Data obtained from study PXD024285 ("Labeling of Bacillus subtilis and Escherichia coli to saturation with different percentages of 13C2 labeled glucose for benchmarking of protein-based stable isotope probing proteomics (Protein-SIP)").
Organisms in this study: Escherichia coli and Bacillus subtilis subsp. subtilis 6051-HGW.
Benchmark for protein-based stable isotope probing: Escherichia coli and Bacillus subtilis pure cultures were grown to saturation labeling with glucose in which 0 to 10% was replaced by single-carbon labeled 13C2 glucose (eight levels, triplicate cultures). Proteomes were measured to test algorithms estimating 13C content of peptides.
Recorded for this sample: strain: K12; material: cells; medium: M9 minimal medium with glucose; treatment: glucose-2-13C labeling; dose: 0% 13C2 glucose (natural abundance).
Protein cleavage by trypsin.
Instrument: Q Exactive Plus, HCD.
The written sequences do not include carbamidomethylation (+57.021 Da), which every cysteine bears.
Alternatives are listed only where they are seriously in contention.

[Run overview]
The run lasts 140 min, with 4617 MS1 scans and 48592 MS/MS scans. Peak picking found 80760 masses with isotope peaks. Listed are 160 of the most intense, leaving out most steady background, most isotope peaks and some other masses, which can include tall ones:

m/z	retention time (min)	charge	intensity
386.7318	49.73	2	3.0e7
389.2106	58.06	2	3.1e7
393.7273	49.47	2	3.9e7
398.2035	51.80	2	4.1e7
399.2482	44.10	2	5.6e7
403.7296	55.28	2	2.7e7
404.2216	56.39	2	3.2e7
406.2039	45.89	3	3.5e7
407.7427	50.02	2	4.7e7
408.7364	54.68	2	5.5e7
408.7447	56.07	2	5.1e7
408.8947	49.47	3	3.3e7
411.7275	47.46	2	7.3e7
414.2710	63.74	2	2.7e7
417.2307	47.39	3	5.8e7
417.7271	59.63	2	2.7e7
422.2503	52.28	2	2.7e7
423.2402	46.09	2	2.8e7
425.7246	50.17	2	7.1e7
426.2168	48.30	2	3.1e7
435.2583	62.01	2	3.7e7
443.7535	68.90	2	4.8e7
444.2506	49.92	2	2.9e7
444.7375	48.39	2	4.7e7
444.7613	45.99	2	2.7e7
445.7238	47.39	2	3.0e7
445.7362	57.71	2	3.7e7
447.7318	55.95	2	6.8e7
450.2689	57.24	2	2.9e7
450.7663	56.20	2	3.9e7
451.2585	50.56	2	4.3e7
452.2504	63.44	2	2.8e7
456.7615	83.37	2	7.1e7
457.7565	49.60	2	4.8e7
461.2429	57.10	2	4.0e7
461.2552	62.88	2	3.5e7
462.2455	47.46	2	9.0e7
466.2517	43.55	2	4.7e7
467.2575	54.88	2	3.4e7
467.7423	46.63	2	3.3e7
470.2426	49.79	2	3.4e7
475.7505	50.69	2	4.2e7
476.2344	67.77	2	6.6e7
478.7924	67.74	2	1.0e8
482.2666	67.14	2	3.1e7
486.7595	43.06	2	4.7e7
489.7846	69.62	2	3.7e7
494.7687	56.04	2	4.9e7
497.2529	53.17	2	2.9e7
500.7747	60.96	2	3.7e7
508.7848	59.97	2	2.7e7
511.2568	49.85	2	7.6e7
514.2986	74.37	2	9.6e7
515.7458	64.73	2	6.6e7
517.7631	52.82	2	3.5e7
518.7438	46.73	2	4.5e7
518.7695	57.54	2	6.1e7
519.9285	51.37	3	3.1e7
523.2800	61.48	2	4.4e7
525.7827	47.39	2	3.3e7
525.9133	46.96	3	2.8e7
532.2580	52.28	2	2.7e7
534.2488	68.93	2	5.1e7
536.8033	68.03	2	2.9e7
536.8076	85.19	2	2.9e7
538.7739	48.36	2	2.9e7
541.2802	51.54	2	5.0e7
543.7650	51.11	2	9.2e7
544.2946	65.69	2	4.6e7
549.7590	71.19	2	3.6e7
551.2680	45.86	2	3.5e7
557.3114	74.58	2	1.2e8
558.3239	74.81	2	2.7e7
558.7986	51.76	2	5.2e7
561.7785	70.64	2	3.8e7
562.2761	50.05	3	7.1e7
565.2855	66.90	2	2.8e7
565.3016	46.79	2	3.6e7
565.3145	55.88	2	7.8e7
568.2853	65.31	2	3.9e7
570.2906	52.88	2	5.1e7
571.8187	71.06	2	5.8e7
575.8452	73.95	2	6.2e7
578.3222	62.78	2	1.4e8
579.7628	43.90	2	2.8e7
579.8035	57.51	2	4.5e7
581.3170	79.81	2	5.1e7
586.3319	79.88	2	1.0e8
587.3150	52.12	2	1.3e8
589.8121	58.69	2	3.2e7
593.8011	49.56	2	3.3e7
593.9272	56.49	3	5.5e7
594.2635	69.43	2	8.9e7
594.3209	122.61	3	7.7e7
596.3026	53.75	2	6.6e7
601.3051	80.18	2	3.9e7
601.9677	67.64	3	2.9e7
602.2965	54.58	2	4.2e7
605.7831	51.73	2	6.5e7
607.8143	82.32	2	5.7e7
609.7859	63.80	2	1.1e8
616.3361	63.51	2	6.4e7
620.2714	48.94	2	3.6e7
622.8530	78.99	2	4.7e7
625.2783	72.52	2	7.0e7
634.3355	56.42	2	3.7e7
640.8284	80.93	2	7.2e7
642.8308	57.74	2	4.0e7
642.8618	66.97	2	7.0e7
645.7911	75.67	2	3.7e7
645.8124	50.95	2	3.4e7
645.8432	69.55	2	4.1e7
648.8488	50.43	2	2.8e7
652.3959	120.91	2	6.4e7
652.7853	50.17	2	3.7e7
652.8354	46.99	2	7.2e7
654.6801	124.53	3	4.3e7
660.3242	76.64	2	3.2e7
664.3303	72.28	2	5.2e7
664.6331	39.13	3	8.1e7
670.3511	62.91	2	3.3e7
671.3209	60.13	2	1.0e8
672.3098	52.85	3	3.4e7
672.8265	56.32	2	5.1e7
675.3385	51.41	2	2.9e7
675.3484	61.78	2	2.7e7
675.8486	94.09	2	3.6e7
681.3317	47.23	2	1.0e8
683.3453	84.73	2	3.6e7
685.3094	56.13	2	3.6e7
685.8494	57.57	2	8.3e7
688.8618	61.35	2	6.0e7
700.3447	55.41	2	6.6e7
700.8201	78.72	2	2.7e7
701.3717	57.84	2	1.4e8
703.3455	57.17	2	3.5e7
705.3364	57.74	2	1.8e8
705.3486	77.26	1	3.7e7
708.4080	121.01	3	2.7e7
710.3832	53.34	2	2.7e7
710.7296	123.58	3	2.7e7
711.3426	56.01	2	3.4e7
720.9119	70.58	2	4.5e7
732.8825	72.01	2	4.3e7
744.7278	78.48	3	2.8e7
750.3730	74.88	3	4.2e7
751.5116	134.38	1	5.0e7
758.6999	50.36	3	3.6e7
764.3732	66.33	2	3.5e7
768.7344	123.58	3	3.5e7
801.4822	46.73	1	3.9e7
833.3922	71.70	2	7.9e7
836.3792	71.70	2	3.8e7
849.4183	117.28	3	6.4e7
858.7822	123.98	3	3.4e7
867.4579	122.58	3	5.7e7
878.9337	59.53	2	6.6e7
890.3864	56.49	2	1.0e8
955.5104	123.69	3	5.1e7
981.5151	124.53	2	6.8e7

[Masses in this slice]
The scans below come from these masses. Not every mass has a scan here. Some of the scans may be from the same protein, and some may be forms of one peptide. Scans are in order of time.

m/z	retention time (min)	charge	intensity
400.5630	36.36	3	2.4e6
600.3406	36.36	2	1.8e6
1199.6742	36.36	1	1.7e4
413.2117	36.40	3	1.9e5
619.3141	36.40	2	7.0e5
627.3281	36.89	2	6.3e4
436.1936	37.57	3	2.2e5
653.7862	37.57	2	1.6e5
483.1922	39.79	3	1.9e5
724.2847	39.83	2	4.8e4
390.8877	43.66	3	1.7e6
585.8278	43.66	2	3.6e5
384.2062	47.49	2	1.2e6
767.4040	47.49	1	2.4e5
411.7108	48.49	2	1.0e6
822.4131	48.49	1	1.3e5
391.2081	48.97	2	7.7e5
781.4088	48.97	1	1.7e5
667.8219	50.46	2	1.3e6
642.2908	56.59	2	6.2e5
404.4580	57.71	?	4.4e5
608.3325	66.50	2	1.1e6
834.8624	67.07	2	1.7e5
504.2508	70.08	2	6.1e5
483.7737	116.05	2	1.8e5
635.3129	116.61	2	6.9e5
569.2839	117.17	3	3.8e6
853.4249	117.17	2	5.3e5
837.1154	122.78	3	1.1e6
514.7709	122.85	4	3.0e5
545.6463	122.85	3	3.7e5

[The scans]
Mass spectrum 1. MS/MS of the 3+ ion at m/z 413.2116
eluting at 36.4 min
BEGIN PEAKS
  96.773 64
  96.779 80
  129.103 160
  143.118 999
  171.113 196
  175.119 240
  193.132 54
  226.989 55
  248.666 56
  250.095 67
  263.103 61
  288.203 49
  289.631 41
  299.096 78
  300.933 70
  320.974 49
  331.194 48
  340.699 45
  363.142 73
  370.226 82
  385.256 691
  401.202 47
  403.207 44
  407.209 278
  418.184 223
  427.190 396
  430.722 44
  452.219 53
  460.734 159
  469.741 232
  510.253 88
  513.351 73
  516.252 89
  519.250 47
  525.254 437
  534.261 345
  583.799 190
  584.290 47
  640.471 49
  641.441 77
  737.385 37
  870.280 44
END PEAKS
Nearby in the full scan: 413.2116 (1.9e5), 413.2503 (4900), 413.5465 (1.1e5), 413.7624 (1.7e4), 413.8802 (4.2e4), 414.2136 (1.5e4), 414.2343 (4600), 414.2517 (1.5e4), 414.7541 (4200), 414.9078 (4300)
Top candidate: AVESGDKKPLR with a calcium ion in place of two protons (+37.947 Da); the site is not settled
Confidence in the match: probable
What each peak is:
175.119: y1
288.203: y2
385.256: y3
193.132: y3++
513.351: y4
641.441: y5
469.741: y8++
534.261: y9++
583.799: y10++
171.113: b2
363.142: b7++
427.190: b8++
248.666: y4-NH3++
460.734: y8-H2O++
525.254: y9-H2O++
418.184: b8-H2O++
143.118: a2
407.209: precursor-H2O+++

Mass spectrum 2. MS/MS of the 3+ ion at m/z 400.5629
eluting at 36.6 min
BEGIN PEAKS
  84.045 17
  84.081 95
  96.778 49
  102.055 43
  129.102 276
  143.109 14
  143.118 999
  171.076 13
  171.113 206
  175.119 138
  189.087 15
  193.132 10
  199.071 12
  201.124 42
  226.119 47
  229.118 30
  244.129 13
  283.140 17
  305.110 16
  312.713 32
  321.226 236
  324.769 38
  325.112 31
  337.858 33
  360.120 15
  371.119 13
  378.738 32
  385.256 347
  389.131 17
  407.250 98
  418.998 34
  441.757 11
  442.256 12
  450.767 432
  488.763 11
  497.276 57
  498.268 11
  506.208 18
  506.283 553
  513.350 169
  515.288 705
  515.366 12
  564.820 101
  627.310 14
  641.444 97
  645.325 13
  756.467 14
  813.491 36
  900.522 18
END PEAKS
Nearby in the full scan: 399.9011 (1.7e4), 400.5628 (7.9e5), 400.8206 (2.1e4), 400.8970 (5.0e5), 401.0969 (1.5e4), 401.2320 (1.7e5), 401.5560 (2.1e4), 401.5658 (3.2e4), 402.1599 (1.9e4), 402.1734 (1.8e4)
Relative to scan 1, the neutral mass is about 37.95 Da lighter. Recurring here: scan 1's b2, y1, y3, y3++, y4 and y5. Shifted by that mass, divided by the ion's charge: scan 1's y8++ to 450.767, y9++ to 515.288, y10++ to 564.820.
Top candidate: AVESGDKKPLR
Confidence in the match: secure
What each peak is:
175.119: y1
385.256: y3
193.132: y3++
513.350: y4
641.444: y5
321.226: y5++
756.467: y6
378.738: y6++
813.491: y7
407.250: y7++
900.522: y8
450.767: y8++
515.288: y9++
564.820: y10++
171.113: b2
312.713: y5-NH3++
441.757: y8-H2O++
442.256: y8-NH3++
506.283: y9-H2O++
143.118: a2
201.124: internal VE-CO
229.118: internal VE
244.129: internal DK
389.131: internal ESGD
84.045: immonium E-H2O
84.081: immonium K-NH3
102.055: immonium E

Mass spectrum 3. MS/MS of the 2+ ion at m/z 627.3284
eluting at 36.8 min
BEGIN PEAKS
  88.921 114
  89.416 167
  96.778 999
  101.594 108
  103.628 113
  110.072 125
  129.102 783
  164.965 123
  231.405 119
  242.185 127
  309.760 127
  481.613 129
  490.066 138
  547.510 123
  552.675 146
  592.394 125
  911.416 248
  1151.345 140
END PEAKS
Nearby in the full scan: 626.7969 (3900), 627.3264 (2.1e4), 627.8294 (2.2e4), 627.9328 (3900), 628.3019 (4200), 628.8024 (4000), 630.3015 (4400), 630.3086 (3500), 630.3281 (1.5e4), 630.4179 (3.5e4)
Top candidate: KLTPETDANHK
Confidence in the match: uncertain
What each peak is:
911.416: y8
242.185: b2
129.102: y1-H2O
110.072: immonium H

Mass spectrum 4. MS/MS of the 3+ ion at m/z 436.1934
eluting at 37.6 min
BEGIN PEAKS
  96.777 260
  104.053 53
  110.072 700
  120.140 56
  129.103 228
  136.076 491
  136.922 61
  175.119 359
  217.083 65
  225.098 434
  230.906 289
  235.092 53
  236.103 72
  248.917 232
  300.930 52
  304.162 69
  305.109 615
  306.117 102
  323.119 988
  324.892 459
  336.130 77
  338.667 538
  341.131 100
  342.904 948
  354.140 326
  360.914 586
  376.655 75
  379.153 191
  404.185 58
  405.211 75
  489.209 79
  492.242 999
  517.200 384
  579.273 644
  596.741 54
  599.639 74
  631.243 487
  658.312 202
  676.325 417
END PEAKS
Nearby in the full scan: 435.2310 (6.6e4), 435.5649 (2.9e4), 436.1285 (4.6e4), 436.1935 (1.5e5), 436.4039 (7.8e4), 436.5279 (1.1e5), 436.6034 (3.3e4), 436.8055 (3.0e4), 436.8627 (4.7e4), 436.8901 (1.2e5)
Top candidate: HSEYNPSSTER
Confidence in the match: secure
What each peak is:
175.119: y1
304.162: y2
405.211: y3
492.242: y4
579.273: y5
676.325: y6
338.667: y6++
225.098: b2
354.140: b3
517.200: b4
631.243: b5
658.312: y6-H2O
336.130: b3-H2O
489.209: a4
217.083: internal SE
110.072: immonium H
136.076: immonium Y

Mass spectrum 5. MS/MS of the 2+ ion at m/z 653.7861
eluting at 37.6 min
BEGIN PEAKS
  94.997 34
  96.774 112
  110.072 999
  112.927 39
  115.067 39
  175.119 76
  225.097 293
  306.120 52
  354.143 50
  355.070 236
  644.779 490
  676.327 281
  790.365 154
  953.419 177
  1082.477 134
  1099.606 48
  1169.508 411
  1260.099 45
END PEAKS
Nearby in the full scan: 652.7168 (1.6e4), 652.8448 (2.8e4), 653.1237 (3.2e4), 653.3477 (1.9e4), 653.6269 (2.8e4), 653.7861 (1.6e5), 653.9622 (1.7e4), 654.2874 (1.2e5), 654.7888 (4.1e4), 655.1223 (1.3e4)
The same neutral mass as scan 4, in a different charge state and at about the same time. The peaks in common include scan 4's b2, b3, y1 and y6.
Top candidate: HSEYNPSSTER
Confidence in the match: secure
What each peak is:
175.119: y1
676.327: y6
790.365: y7
953.419: y8
1082.477: y9
1169.508: y10
225.097: b2
354.143: b3
644.779: precursor-H2O++
110.072: immonium H

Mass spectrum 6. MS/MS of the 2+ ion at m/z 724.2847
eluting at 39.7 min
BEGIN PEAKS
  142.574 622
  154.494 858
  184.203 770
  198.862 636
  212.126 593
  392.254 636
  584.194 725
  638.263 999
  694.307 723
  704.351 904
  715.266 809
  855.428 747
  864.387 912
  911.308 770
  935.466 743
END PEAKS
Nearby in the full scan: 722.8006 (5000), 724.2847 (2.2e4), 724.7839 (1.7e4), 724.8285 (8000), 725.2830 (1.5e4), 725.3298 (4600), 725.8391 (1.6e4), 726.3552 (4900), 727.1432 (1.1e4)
Top candidate: GDGCGHCAACNLR
Confidence in the match: probable
What each peak is:
704.351: y6
864.387: y7
638.263: y11++
584.194: b6
715.266: precursor-H2O++

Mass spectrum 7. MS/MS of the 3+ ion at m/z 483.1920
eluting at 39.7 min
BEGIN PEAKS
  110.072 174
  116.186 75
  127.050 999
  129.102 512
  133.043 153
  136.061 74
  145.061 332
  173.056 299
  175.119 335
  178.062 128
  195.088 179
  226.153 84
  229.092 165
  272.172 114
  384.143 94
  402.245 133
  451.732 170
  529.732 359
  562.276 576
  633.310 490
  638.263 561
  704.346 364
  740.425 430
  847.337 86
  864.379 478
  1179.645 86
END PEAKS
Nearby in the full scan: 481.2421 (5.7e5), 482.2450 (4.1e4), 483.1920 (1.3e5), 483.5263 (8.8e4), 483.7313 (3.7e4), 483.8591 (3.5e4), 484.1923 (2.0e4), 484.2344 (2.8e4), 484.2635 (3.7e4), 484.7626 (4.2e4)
Same neutral mass as scan 6, at another charge and at about the same time. Shared peaks include scan 6's y6, y7 and y11++.
Top candidate: GDGCGHCAACNLR
Confidence in the match: secure
What each peak is:
175.119: y1
402.245: y3
562.276: y4
633.310: y5
704.346: y6
864.379: y7
529.732: y9++
638.263: y11++
173.056: b2
145.061: a2
195.088: internal GH
110.072: immonium H
133.043: immonium C(cam)

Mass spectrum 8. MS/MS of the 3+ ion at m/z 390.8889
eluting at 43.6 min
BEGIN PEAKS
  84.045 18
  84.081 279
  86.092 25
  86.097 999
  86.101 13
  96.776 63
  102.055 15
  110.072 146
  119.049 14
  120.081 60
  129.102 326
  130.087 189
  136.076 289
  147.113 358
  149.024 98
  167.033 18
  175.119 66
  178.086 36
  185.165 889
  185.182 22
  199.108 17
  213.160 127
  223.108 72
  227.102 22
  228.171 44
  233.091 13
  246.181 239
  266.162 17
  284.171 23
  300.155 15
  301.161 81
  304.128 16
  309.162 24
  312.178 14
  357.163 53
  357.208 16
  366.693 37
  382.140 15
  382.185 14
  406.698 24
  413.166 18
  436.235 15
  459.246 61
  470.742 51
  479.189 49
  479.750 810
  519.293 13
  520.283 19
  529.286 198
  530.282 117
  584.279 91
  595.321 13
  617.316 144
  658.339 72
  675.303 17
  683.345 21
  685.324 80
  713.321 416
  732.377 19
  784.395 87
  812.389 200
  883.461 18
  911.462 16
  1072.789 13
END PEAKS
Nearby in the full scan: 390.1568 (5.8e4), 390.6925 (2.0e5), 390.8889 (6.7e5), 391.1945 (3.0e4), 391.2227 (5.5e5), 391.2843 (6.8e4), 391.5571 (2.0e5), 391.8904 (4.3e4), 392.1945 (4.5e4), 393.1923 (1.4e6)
Top candidate: LVSGRPGEEVK
Confidence in the match: secure
What each peak is:
147.113: y1
246.181: y2
658.339: y6
436.235: y8++
479.750: y9++
529.286: y10++
213.160: b2
357.208: b4
129.102: y1-H2O
130.087: y1-NH3
228.171: y2-H2O
470.742: y9-H2O++
520.283: y10-H2O++
185.165: a2
301.161: internal SGR
413.166: internal PGEE
84.045: immonium E-H2O
84.081: immonium K-NH3
86.097: immonium L/I
102.055: immonium E

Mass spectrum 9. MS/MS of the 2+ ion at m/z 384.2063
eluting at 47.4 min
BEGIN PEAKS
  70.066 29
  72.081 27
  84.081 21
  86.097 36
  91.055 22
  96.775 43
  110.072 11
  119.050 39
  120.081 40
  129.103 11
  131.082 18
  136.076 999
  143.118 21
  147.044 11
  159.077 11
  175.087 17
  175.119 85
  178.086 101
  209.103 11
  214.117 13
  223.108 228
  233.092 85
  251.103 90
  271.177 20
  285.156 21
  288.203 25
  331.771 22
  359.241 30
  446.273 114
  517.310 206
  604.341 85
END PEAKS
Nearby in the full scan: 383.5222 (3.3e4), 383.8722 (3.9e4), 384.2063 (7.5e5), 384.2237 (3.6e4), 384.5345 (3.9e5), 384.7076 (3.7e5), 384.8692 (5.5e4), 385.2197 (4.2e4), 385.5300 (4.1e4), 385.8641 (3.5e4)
Top candidate: YSASALR
Confidence in the match: secure
What each peak is:
175.119: y1
288.203: y2
359.241: y3
446.273: y4
517.310: y5
604.341: y6
251.103: b2
271.177: y2-NH3
233.092: b2-H2O
223.108: a2
131.082: internal SA-CO
159.077: internal SA
86.097: immonium L/I
136.076: immonium Y

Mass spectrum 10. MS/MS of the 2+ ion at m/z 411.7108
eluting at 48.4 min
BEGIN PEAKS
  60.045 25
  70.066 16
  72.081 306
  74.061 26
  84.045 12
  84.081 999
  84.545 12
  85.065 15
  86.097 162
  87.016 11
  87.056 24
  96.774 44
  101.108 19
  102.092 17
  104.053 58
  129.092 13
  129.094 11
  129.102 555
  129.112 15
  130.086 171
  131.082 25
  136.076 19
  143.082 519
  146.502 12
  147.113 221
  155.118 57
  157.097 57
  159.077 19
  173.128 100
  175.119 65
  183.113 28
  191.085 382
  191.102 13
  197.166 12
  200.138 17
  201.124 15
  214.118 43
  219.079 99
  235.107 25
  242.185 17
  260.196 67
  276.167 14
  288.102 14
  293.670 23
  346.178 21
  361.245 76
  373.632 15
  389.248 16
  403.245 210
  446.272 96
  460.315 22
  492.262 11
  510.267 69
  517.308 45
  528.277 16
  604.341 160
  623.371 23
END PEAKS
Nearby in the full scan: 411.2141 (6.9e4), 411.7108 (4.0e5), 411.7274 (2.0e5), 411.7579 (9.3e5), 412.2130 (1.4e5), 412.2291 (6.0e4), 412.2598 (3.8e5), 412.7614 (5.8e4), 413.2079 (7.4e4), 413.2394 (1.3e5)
Top candidate: SMSAGLTR
Confidence in the match: secure
What each peak is:
175.119: y1
276.167: y2
389.248: y3
446.272: y4
517.308: y5
604.341: y6
219.079: b2
293.670: y6-H2O++
288.102: b3-H2O
60.045: a1
191.085: a2
74.061: immonium T
86.097: immonium L/I
104.053: immonium M
129.112: immonium R

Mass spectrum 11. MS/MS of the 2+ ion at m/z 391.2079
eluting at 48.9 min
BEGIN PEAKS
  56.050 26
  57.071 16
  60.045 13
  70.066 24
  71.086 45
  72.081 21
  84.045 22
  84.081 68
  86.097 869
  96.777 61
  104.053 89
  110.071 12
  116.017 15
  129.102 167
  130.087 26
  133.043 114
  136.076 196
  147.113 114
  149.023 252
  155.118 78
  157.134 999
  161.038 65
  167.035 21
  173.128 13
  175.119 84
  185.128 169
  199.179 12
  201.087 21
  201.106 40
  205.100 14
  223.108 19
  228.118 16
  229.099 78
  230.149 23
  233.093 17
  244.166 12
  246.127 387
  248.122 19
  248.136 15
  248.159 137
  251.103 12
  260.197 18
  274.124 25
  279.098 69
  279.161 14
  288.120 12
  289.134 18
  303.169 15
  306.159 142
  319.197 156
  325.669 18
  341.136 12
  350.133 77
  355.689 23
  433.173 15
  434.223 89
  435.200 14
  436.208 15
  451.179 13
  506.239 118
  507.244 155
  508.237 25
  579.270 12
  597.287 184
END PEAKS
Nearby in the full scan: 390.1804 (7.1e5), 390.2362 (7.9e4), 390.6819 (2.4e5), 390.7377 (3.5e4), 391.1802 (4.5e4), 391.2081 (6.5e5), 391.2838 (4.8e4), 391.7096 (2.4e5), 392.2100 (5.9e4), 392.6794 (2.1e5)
Top candidate: ALYDATK
Confidence in the match: secure
What each peak is:
147.113: y1
248.159: y2
319.197: y3
434.223: y4
597.287: y5
355.689: y6++
185.128: b2
129.102: y1-H2O
130.087: y1-NH3
230.149: y2-H2O
157.134: a2
251.103: internal YD-CO
279.098: internal YD
288.120: internal DAT
350.133: internal YDA
451.179: internal YDAT
84.081: immonium K-NH3
86.097: immonium L/I
136.076: immonium Y

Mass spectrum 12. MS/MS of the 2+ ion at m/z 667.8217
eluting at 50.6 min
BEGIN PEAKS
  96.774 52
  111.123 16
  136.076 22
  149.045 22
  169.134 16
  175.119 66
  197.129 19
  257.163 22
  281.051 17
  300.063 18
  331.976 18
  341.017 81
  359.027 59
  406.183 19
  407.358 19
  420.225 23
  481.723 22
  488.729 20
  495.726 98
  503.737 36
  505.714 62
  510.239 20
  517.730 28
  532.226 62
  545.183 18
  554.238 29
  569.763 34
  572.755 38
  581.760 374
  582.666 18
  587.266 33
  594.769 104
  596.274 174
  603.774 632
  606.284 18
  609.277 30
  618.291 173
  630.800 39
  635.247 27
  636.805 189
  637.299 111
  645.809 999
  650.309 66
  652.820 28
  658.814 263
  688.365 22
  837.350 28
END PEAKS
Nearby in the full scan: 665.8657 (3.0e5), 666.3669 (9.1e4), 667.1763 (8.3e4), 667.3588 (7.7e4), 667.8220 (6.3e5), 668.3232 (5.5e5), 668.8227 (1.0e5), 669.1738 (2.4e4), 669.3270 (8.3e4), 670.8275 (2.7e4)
Top candidate: unassigned

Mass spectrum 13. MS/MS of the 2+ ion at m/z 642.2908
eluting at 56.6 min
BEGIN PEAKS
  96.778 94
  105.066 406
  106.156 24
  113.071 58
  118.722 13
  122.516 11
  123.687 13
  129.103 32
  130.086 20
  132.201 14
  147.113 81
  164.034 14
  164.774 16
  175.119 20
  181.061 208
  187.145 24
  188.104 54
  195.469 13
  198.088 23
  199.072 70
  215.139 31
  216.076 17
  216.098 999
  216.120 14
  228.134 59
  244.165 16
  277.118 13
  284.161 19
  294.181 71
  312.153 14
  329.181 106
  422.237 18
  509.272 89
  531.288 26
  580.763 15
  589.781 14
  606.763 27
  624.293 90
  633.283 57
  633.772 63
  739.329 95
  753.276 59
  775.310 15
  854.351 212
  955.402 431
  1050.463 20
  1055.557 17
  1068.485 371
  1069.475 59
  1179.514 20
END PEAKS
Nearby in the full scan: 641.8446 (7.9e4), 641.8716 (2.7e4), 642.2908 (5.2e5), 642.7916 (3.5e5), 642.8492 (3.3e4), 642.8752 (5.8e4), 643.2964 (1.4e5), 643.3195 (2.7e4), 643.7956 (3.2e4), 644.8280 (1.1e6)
Top candidate: SQLTDDDSQFK
Confidence in the match: secure
What each peak is:
147.113: y1
294.181: y2
422.237: y3
509.272: y4
624.293: y5
739.329: y6
854.351: y7
955.402: y8
1068.485: y9
216.098: b2
329.181: b3
775.310: b7
129.103: y1-H2O
130.086: y1-NH3
1179.514: y10-NH3
198.088: b2-H2O
199.072: b2-NH3
312.153: b3-NH3
188.104: a2
633.283: precursor-H2O++
633.772: precursor-NH3++
187.145: internal LT-CO
215.139: internal LT

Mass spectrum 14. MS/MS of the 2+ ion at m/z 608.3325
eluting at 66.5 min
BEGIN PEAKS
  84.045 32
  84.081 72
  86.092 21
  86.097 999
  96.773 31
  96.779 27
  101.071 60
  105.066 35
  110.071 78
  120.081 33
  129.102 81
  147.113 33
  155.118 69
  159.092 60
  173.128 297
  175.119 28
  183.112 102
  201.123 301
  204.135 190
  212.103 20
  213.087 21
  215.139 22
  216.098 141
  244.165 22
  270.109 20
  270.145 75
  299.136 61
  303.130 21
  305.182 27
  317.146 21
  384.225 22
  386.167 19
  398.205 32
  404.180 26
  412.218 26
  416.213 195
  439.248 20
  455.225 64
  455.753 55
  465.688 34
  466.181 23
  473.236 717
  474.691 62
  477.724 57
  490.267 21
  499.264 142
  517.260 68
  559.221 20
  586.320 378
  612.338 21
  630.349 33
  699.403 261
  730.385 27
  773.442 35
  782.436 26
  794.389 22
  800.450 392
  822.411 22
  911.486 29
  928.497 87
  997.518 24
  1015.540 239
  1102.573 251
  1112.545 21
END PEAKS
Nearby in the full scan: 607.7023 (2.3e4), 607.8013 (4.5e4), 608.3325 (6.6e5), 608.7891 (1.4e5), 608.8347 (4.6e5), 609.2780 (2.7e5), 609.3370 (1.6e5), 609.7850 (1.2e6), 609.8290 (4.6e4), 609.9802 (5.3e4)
Top candidate: ISSQTLLGPDGK
Confidence in the match: secure
What each peak is:
147.113: y1
204.135: y2
473.236: y5
586.320: y6
699.403: y7
1015.540: y10
1102.573: y11
201.123: b2
416.213: b4
517.260: b5
630.349: b6
800.450: b8
129.102: y1-H2O
455.225: y5-H2O
911.486: y9-NH3
455.753: y9-H2O++
499.264: y10-H2O++
183.112: b2-H2O
270.145: b3-H2O
398.205: b4-H2O
612.338: b6-H2O
782.436: b8-H2O
173.128: a2
213.087: internal PD
215.139: internal TL
216.098: internal SQ
270.109: internal GPD
299.136: internal SQT-H2O
303.130: internal SSQ
317.146: internal SQT
404.180: internal SSQT
84.045: immonium Q-NH3
84.081: immonium K-NH3
86.097: immonium L/I
101.071: immonium Q

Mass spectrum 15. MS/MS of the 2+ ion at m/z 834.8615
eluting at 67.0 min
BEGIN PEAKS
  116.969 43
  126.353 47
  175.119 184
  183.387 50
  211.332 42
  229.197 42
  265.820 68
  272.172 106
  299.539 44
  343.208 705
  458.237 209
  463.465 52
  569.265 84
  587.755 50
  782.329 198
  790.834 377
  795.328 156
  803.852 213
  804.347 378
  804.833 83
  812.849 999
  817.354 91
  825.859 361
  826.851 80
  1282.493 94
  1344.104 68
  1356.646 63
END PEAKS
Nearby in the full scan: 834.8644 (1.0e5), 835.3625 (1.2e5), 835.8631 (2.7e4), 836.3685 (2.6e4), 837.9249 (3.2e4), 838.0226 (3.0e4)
Top candidate: none found

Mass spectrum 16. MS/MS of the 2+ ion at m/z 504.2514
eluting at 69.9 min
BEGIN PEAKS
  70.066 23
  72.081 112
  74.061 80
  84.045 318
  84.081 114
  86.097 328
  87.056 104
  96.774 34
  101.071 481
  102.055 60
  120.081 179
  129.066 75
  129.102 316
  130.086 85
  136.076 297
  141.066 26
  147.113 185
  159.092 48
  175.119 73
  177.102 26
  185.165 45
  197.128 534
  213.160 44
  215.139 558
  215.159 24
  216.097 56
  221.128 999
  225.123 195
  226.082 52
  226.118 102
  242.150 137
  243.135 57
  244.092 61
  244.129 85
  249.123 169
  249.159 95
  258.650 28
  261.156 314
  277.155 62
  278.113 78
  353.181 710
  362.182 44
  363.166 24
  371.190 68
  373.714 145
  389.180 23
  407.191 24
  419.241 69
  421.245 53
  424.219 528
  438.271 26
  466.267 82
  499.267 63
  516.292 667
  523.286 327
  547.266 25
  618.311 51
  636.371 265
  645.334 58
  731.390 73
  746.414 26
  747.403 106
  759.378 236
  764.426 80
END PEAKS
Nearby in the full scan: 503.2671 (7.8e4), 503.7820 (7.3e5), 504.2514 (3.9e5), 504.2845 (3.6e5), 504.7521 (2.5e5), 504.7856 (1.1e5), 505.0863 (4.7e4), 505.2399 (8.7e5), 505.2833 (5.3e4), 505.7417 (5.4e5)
Top candidate: TFNEPPFR
Confidence in the match: secure
What each peak is:
175.119: y1
419.241: y3
516.292: y4
258.650: y4++
645.334: y5
759.378: y6
249.123: b2
363.166: b3
499.267: y4-NH3
371.190: y6-H2O++
74.061: a1
221.128: a2
70.066: immonium P
84.045: immonium E-H2O
87.056: immonium N
102.055: immonium E
120.081: immonium F
Probable co-eluting peptide: ELQLVYNK [z=2] - y1 147.113, b2 243.135, y2 261.156, y3 424.219, y4 523.286, y5 636.371, y6 764.426

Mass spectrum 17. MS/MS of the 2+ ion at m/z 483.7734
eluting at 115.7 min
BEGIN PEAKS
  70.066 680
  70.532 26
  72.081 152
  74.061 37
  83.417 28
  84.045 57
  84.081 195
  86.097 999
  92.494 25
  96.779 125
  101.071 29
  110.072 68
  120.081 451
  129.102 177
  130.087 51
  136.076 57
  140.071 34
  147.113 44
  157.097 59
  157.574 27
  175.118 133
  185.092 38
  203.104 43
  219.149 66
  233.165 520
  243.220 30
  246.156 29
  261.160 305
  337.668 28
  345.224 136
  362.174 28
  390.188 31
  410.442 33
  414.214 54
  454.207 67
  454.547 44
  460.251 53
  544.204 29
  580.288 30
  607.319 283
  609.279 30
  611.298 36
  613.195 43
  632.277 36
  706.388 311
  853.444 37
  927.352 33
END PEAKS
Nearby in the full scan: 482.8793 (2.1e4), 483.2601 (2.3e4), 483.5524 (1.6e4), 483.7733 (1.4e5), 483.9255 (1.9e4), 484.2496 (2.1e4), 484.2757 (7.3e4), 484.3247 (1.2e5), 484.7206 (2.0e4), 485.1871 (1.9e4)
Top candidate: IFVFDVAR
Confidence in the match: secure
What each peak is:
175.118: y1
246.156: y2
345.224: y3
460.251: y4
607.319: y5
706.388: y6
261.160: b2
233.165: a2
362.174: internal VFD
72.081: immonium V
86.097: immonium L/I
120.081: immonium F

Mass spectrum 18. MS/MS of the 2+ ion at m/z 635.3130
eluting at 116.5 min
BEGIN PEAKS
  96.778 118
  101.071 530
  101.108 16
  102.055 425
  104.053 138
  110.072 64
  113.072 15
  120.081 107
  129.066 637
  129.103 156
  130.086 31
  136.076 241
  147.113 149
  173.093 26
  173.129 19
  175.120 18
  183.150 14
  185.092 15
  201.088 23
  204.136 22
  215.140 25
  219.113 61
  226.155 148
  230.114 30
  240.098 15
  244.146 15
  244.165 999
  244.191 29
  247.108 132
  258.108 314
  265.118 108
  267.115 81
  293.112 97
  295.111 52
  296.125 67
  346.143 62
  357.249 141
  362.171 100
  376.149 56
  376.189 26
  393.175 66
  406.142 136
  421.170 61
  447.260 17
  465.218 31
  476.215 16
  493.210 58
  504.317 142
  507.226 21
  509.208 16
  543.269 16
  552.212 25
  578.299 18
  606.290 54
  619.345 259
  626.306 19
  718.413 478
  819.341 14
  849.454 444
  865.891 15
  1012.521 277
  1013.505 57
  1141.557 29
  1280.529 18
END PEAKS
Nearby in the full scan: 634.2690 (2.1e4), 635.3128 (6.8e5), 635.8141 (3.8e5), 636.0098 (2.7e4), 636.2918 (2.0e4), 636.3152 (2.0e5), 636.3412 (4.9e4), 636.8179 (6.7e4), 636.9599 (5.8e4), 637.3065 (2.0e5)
Top candidate: GAEYMVDFLPK
Confidence in the match: secure
What each peak is:
147.113: y1
244.165: y2
357.249: y3
504.317: y4
619.345: y5
718.413: y6
849.454: y7
1012.521: y8
1141.557: y9
129.066: b2
258.108: b3
421.170: b4
552.212: b5
129.103: y1-H2O
130.086: y1-NH3
226.155: y2-H2O
240.098: b3-H2O
101.071: a2
230.114: a3
393.175: a4
626.306: precursor-H2O++
173.093: internal AE-CO
201.088: internal AE
265.118: internal EY-CO
267.115: internal YM-CO
293.112: internal EY
295.111: internal YM
346.143: internal MVD
362.171: internal VDF
376.189: internal DFL
493.210: internal MVDF
509.208: internal YMVD
101.108: immonium K
102.055: immonium E
104.053: immonium M
120.081: immonium F
136.076: immonium Y

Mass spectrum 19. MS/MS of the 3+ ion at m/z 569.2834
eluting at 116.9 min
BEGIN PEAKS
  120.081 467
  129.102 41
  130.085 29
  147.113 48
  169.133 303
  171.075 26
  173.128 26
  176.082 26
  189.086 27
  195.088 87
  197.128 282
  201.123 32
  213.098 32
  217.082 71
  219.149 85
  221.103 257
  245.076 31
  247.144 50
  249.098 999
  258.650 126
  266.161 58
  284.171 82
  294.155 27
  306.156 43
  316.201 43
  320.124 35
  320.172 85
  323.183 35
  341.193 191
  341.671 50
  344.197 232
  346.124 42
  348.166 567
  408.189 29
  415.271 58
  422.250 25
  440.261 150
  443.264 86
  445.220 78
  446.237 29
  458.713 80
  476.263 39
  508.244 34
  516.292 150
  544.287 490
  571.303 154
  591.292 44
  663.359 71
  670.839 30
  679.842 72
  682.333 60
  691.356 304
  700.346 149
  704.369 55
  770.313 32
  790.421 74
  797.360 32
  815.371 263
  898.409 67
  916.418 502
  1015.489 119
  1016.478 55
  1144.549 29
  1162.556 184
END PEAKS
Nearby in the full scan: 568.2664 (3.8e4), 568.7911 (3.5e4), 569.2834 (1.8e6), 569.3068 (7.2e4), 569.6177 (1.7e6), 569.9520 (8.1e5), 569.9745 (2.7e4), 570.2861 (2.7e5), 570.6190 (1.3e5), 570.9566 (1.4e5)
Top candidate: (pyro)-QHVPVFVTDEMVGHK
Confidence in the match: secure
What each peak is:
147.113: y1
284.171: y2
341.193: y3
440.261: y4
571.303: y5
700.346: y6
815.371: y7
408.189: y7++
916.418: y8
458.713: y8++
1015.489: y9
508.244: y9++
1162.556: y10
679.842: y12++
249.098: b2
348.166: b3
445.220: b4
544.287: b5
691.356: b6
790.421: b7
446.237: b8++
129.102: y1-H2O
130.085: y1-NH3
266.161: y2-H2O
323.183: y3-H2O
422.250: y4-H2O
682.333: y6-H2O
341.671: y6-H2O++
797.360: y7-H2O
898.409: y8-H2O
1144.549: y10-H2O
670.839: y12-H2O++
221.103: a2
320.172: a3
516.292: a5
663.359: a6
169.133: internal VP-CO
173.128: internal VT-CO
189.086: internal TD-CO
195.088: internal GH
197.128: internal VP
201.123: internal VT
217.082: internal TD
219.149: internal VF-CO
245.076: internal DE
247.144: internal VF
294.155: internal VGH
344.197: internal PVF
346.124: internal TDE
443.264: internal VPVF
120.081: immonium F

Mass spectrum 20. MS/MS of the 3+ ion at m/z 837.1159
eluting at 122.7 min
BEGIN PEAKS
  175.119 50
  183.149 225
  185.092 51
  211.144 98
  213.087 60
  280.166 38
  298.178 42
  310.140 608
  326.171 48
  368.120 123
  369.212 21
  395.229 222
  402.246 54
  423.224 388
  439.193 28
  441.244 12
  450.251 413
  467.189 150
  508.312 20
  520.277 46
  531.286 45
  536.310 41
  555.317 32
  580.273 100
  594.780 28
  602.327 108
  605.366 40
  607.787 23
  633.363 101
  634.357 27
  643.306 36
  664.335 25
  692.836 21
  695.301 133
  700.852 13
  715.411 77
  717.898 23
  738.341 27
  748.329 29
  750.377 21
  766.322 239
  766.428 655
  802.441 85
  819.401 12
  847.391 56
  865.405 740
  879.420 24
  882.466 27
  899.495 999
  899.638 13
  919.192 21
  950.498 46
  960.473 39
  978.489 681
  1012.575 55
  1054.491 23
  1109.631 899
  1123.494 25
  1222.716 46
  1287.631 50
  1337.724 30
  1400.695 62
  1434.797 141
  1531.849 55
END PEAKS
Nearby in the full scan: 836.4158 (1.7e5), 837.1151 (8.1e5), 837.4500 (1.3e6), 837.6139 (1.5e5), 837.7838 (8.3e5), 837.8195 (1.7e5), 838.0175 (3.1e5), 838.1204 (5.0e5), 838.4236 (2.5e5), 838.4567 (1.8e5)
Top candidate: DDHVLDAVLPPDIPIPSIAEVQR
Confidence in the match: secure
What each peak is:
175.119: y1
402.246: y3
531.286: y4
602.327: y5
715.411: y6
802.441: y7
899.495: y8
450.251: y8++
1012.575: y9
1109.631: y10
555.317: y10++
1222.716: y11
1434.797: y13
717.898: y13++
1531.849: y14
766.428: y14++
368.120: b3
467.189: b4
580.273: b5
695.301: b6
865.405: b8
978.489: b9
1287.631: b12
1400.695: b13
700.852: b13++
882.466: y8-NH3
441.244: y8-H2O++
748.329: b7-H2O
847.391: b8-H2O
960.473: b9-H2O
439.193: a4
950.498: a9
183.149: internal LP-CO
185.092: internal PS
211.144: internal LP
213.087: internal PD
280.166: internal IPS-H2O
298.178: internal IPS
310.140: internal PPD
326.171: internal PDI
369.212: internal PSIA
395.229: internal PIPS
423.224: internal LPPD
508.312: internal PIPSI
520.277: internal PPDIP
536.310: internal PDIPI
633.363: internal PPDIPI

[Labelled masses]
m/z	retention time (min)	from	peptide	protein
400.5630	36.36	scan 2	AVESGDKKPLR	rpsS
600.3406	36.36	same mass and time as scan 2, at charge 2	AVESGDKKPLR	rpsS
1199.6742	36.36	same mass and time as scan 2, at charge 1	AVESGDKKPLR	rpsS
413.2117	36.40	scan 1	AVESGDKKPLR with a calcium ion in place of two protons (+37.947 Da) (unlocalised)	rpsS
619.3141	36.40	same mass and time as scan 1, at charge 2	AVESGDKKPLR, carrying a calcium ion in place of two protons (+37.947 Da) at an undetermined site	rpsS
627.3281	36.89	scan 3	KLTPETDANHK (uncertain)	ydiE, if the peptide is right
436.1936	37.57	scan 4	HSEYNPSSTER	yhhW
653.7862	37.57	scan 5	HSEYNPSSTER	yhhW
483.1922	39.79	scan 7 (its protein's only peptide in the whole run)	GDGCGHCAACNLR	queC (rests on one peptide)
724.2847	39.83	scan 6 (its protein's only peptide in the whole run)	GDGCGHCAACNLR	queC (rests on one peptide)
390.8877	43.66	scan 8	LVSGRPGEEVK	amn
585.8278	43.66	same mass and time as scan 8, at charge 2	LVSGRPGEEVK	amn
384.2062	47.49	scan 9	YSASALR	amn
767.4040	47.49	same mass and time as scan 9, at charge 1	YSASALR	amn
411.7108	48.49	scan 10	SMSAGLTR	amn
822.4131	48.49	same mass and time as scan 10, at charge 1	SMSAGLTR	amn
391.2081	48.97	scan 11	ALYDATK	amn
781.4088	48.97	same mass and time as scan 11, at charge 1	ALYDATK	amn
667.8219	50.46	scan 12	no label	-
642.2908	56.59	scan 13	SQLTDDDSQFK	wbbK
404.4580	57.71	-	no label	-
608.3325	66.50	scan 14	ISSQTLLGPDGK	ydiE
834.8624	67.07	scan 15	no label	-
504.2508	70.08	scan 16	TFNEPPFR	amn
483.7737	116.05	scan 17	IFVFDVAR	glnB
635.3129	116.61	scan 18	GAEYMVDFLPK	glnB
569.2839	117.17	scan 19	(pyro)-QHVPVFVTDEMVGHK	rpsS
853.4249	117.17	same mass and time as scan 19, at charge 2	(pyro)-QHVPVFVTDEMVGHK	rpsS
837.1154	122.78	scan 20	DDHVLDAVLPPDIPIPSIAEVQR	amn
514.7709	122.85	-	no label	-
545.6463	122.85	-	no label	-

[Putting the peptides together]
- Scans 1, 2 and 19: 2 peptides of Small ribosomal subunit protein uS19 (rpsS, P0A7U5). These scans cover residues 22-32 and 56-70 of its 92 residues.
- Scans 8, 9, 10, 11, 16 and 20: 6 peptides of AMP nucleosidase (amn, P0AE13). These scans cover residues 137-144, 327-367, 387-393 and 477-484 of its 484 residues.
- Scans 17 and 18: 2 peptides of Nitrogen regulatory protein P-II 1 (glnB, P0A9Z3). These scans cover residues 48-58 and 91-98 of its 112 residues.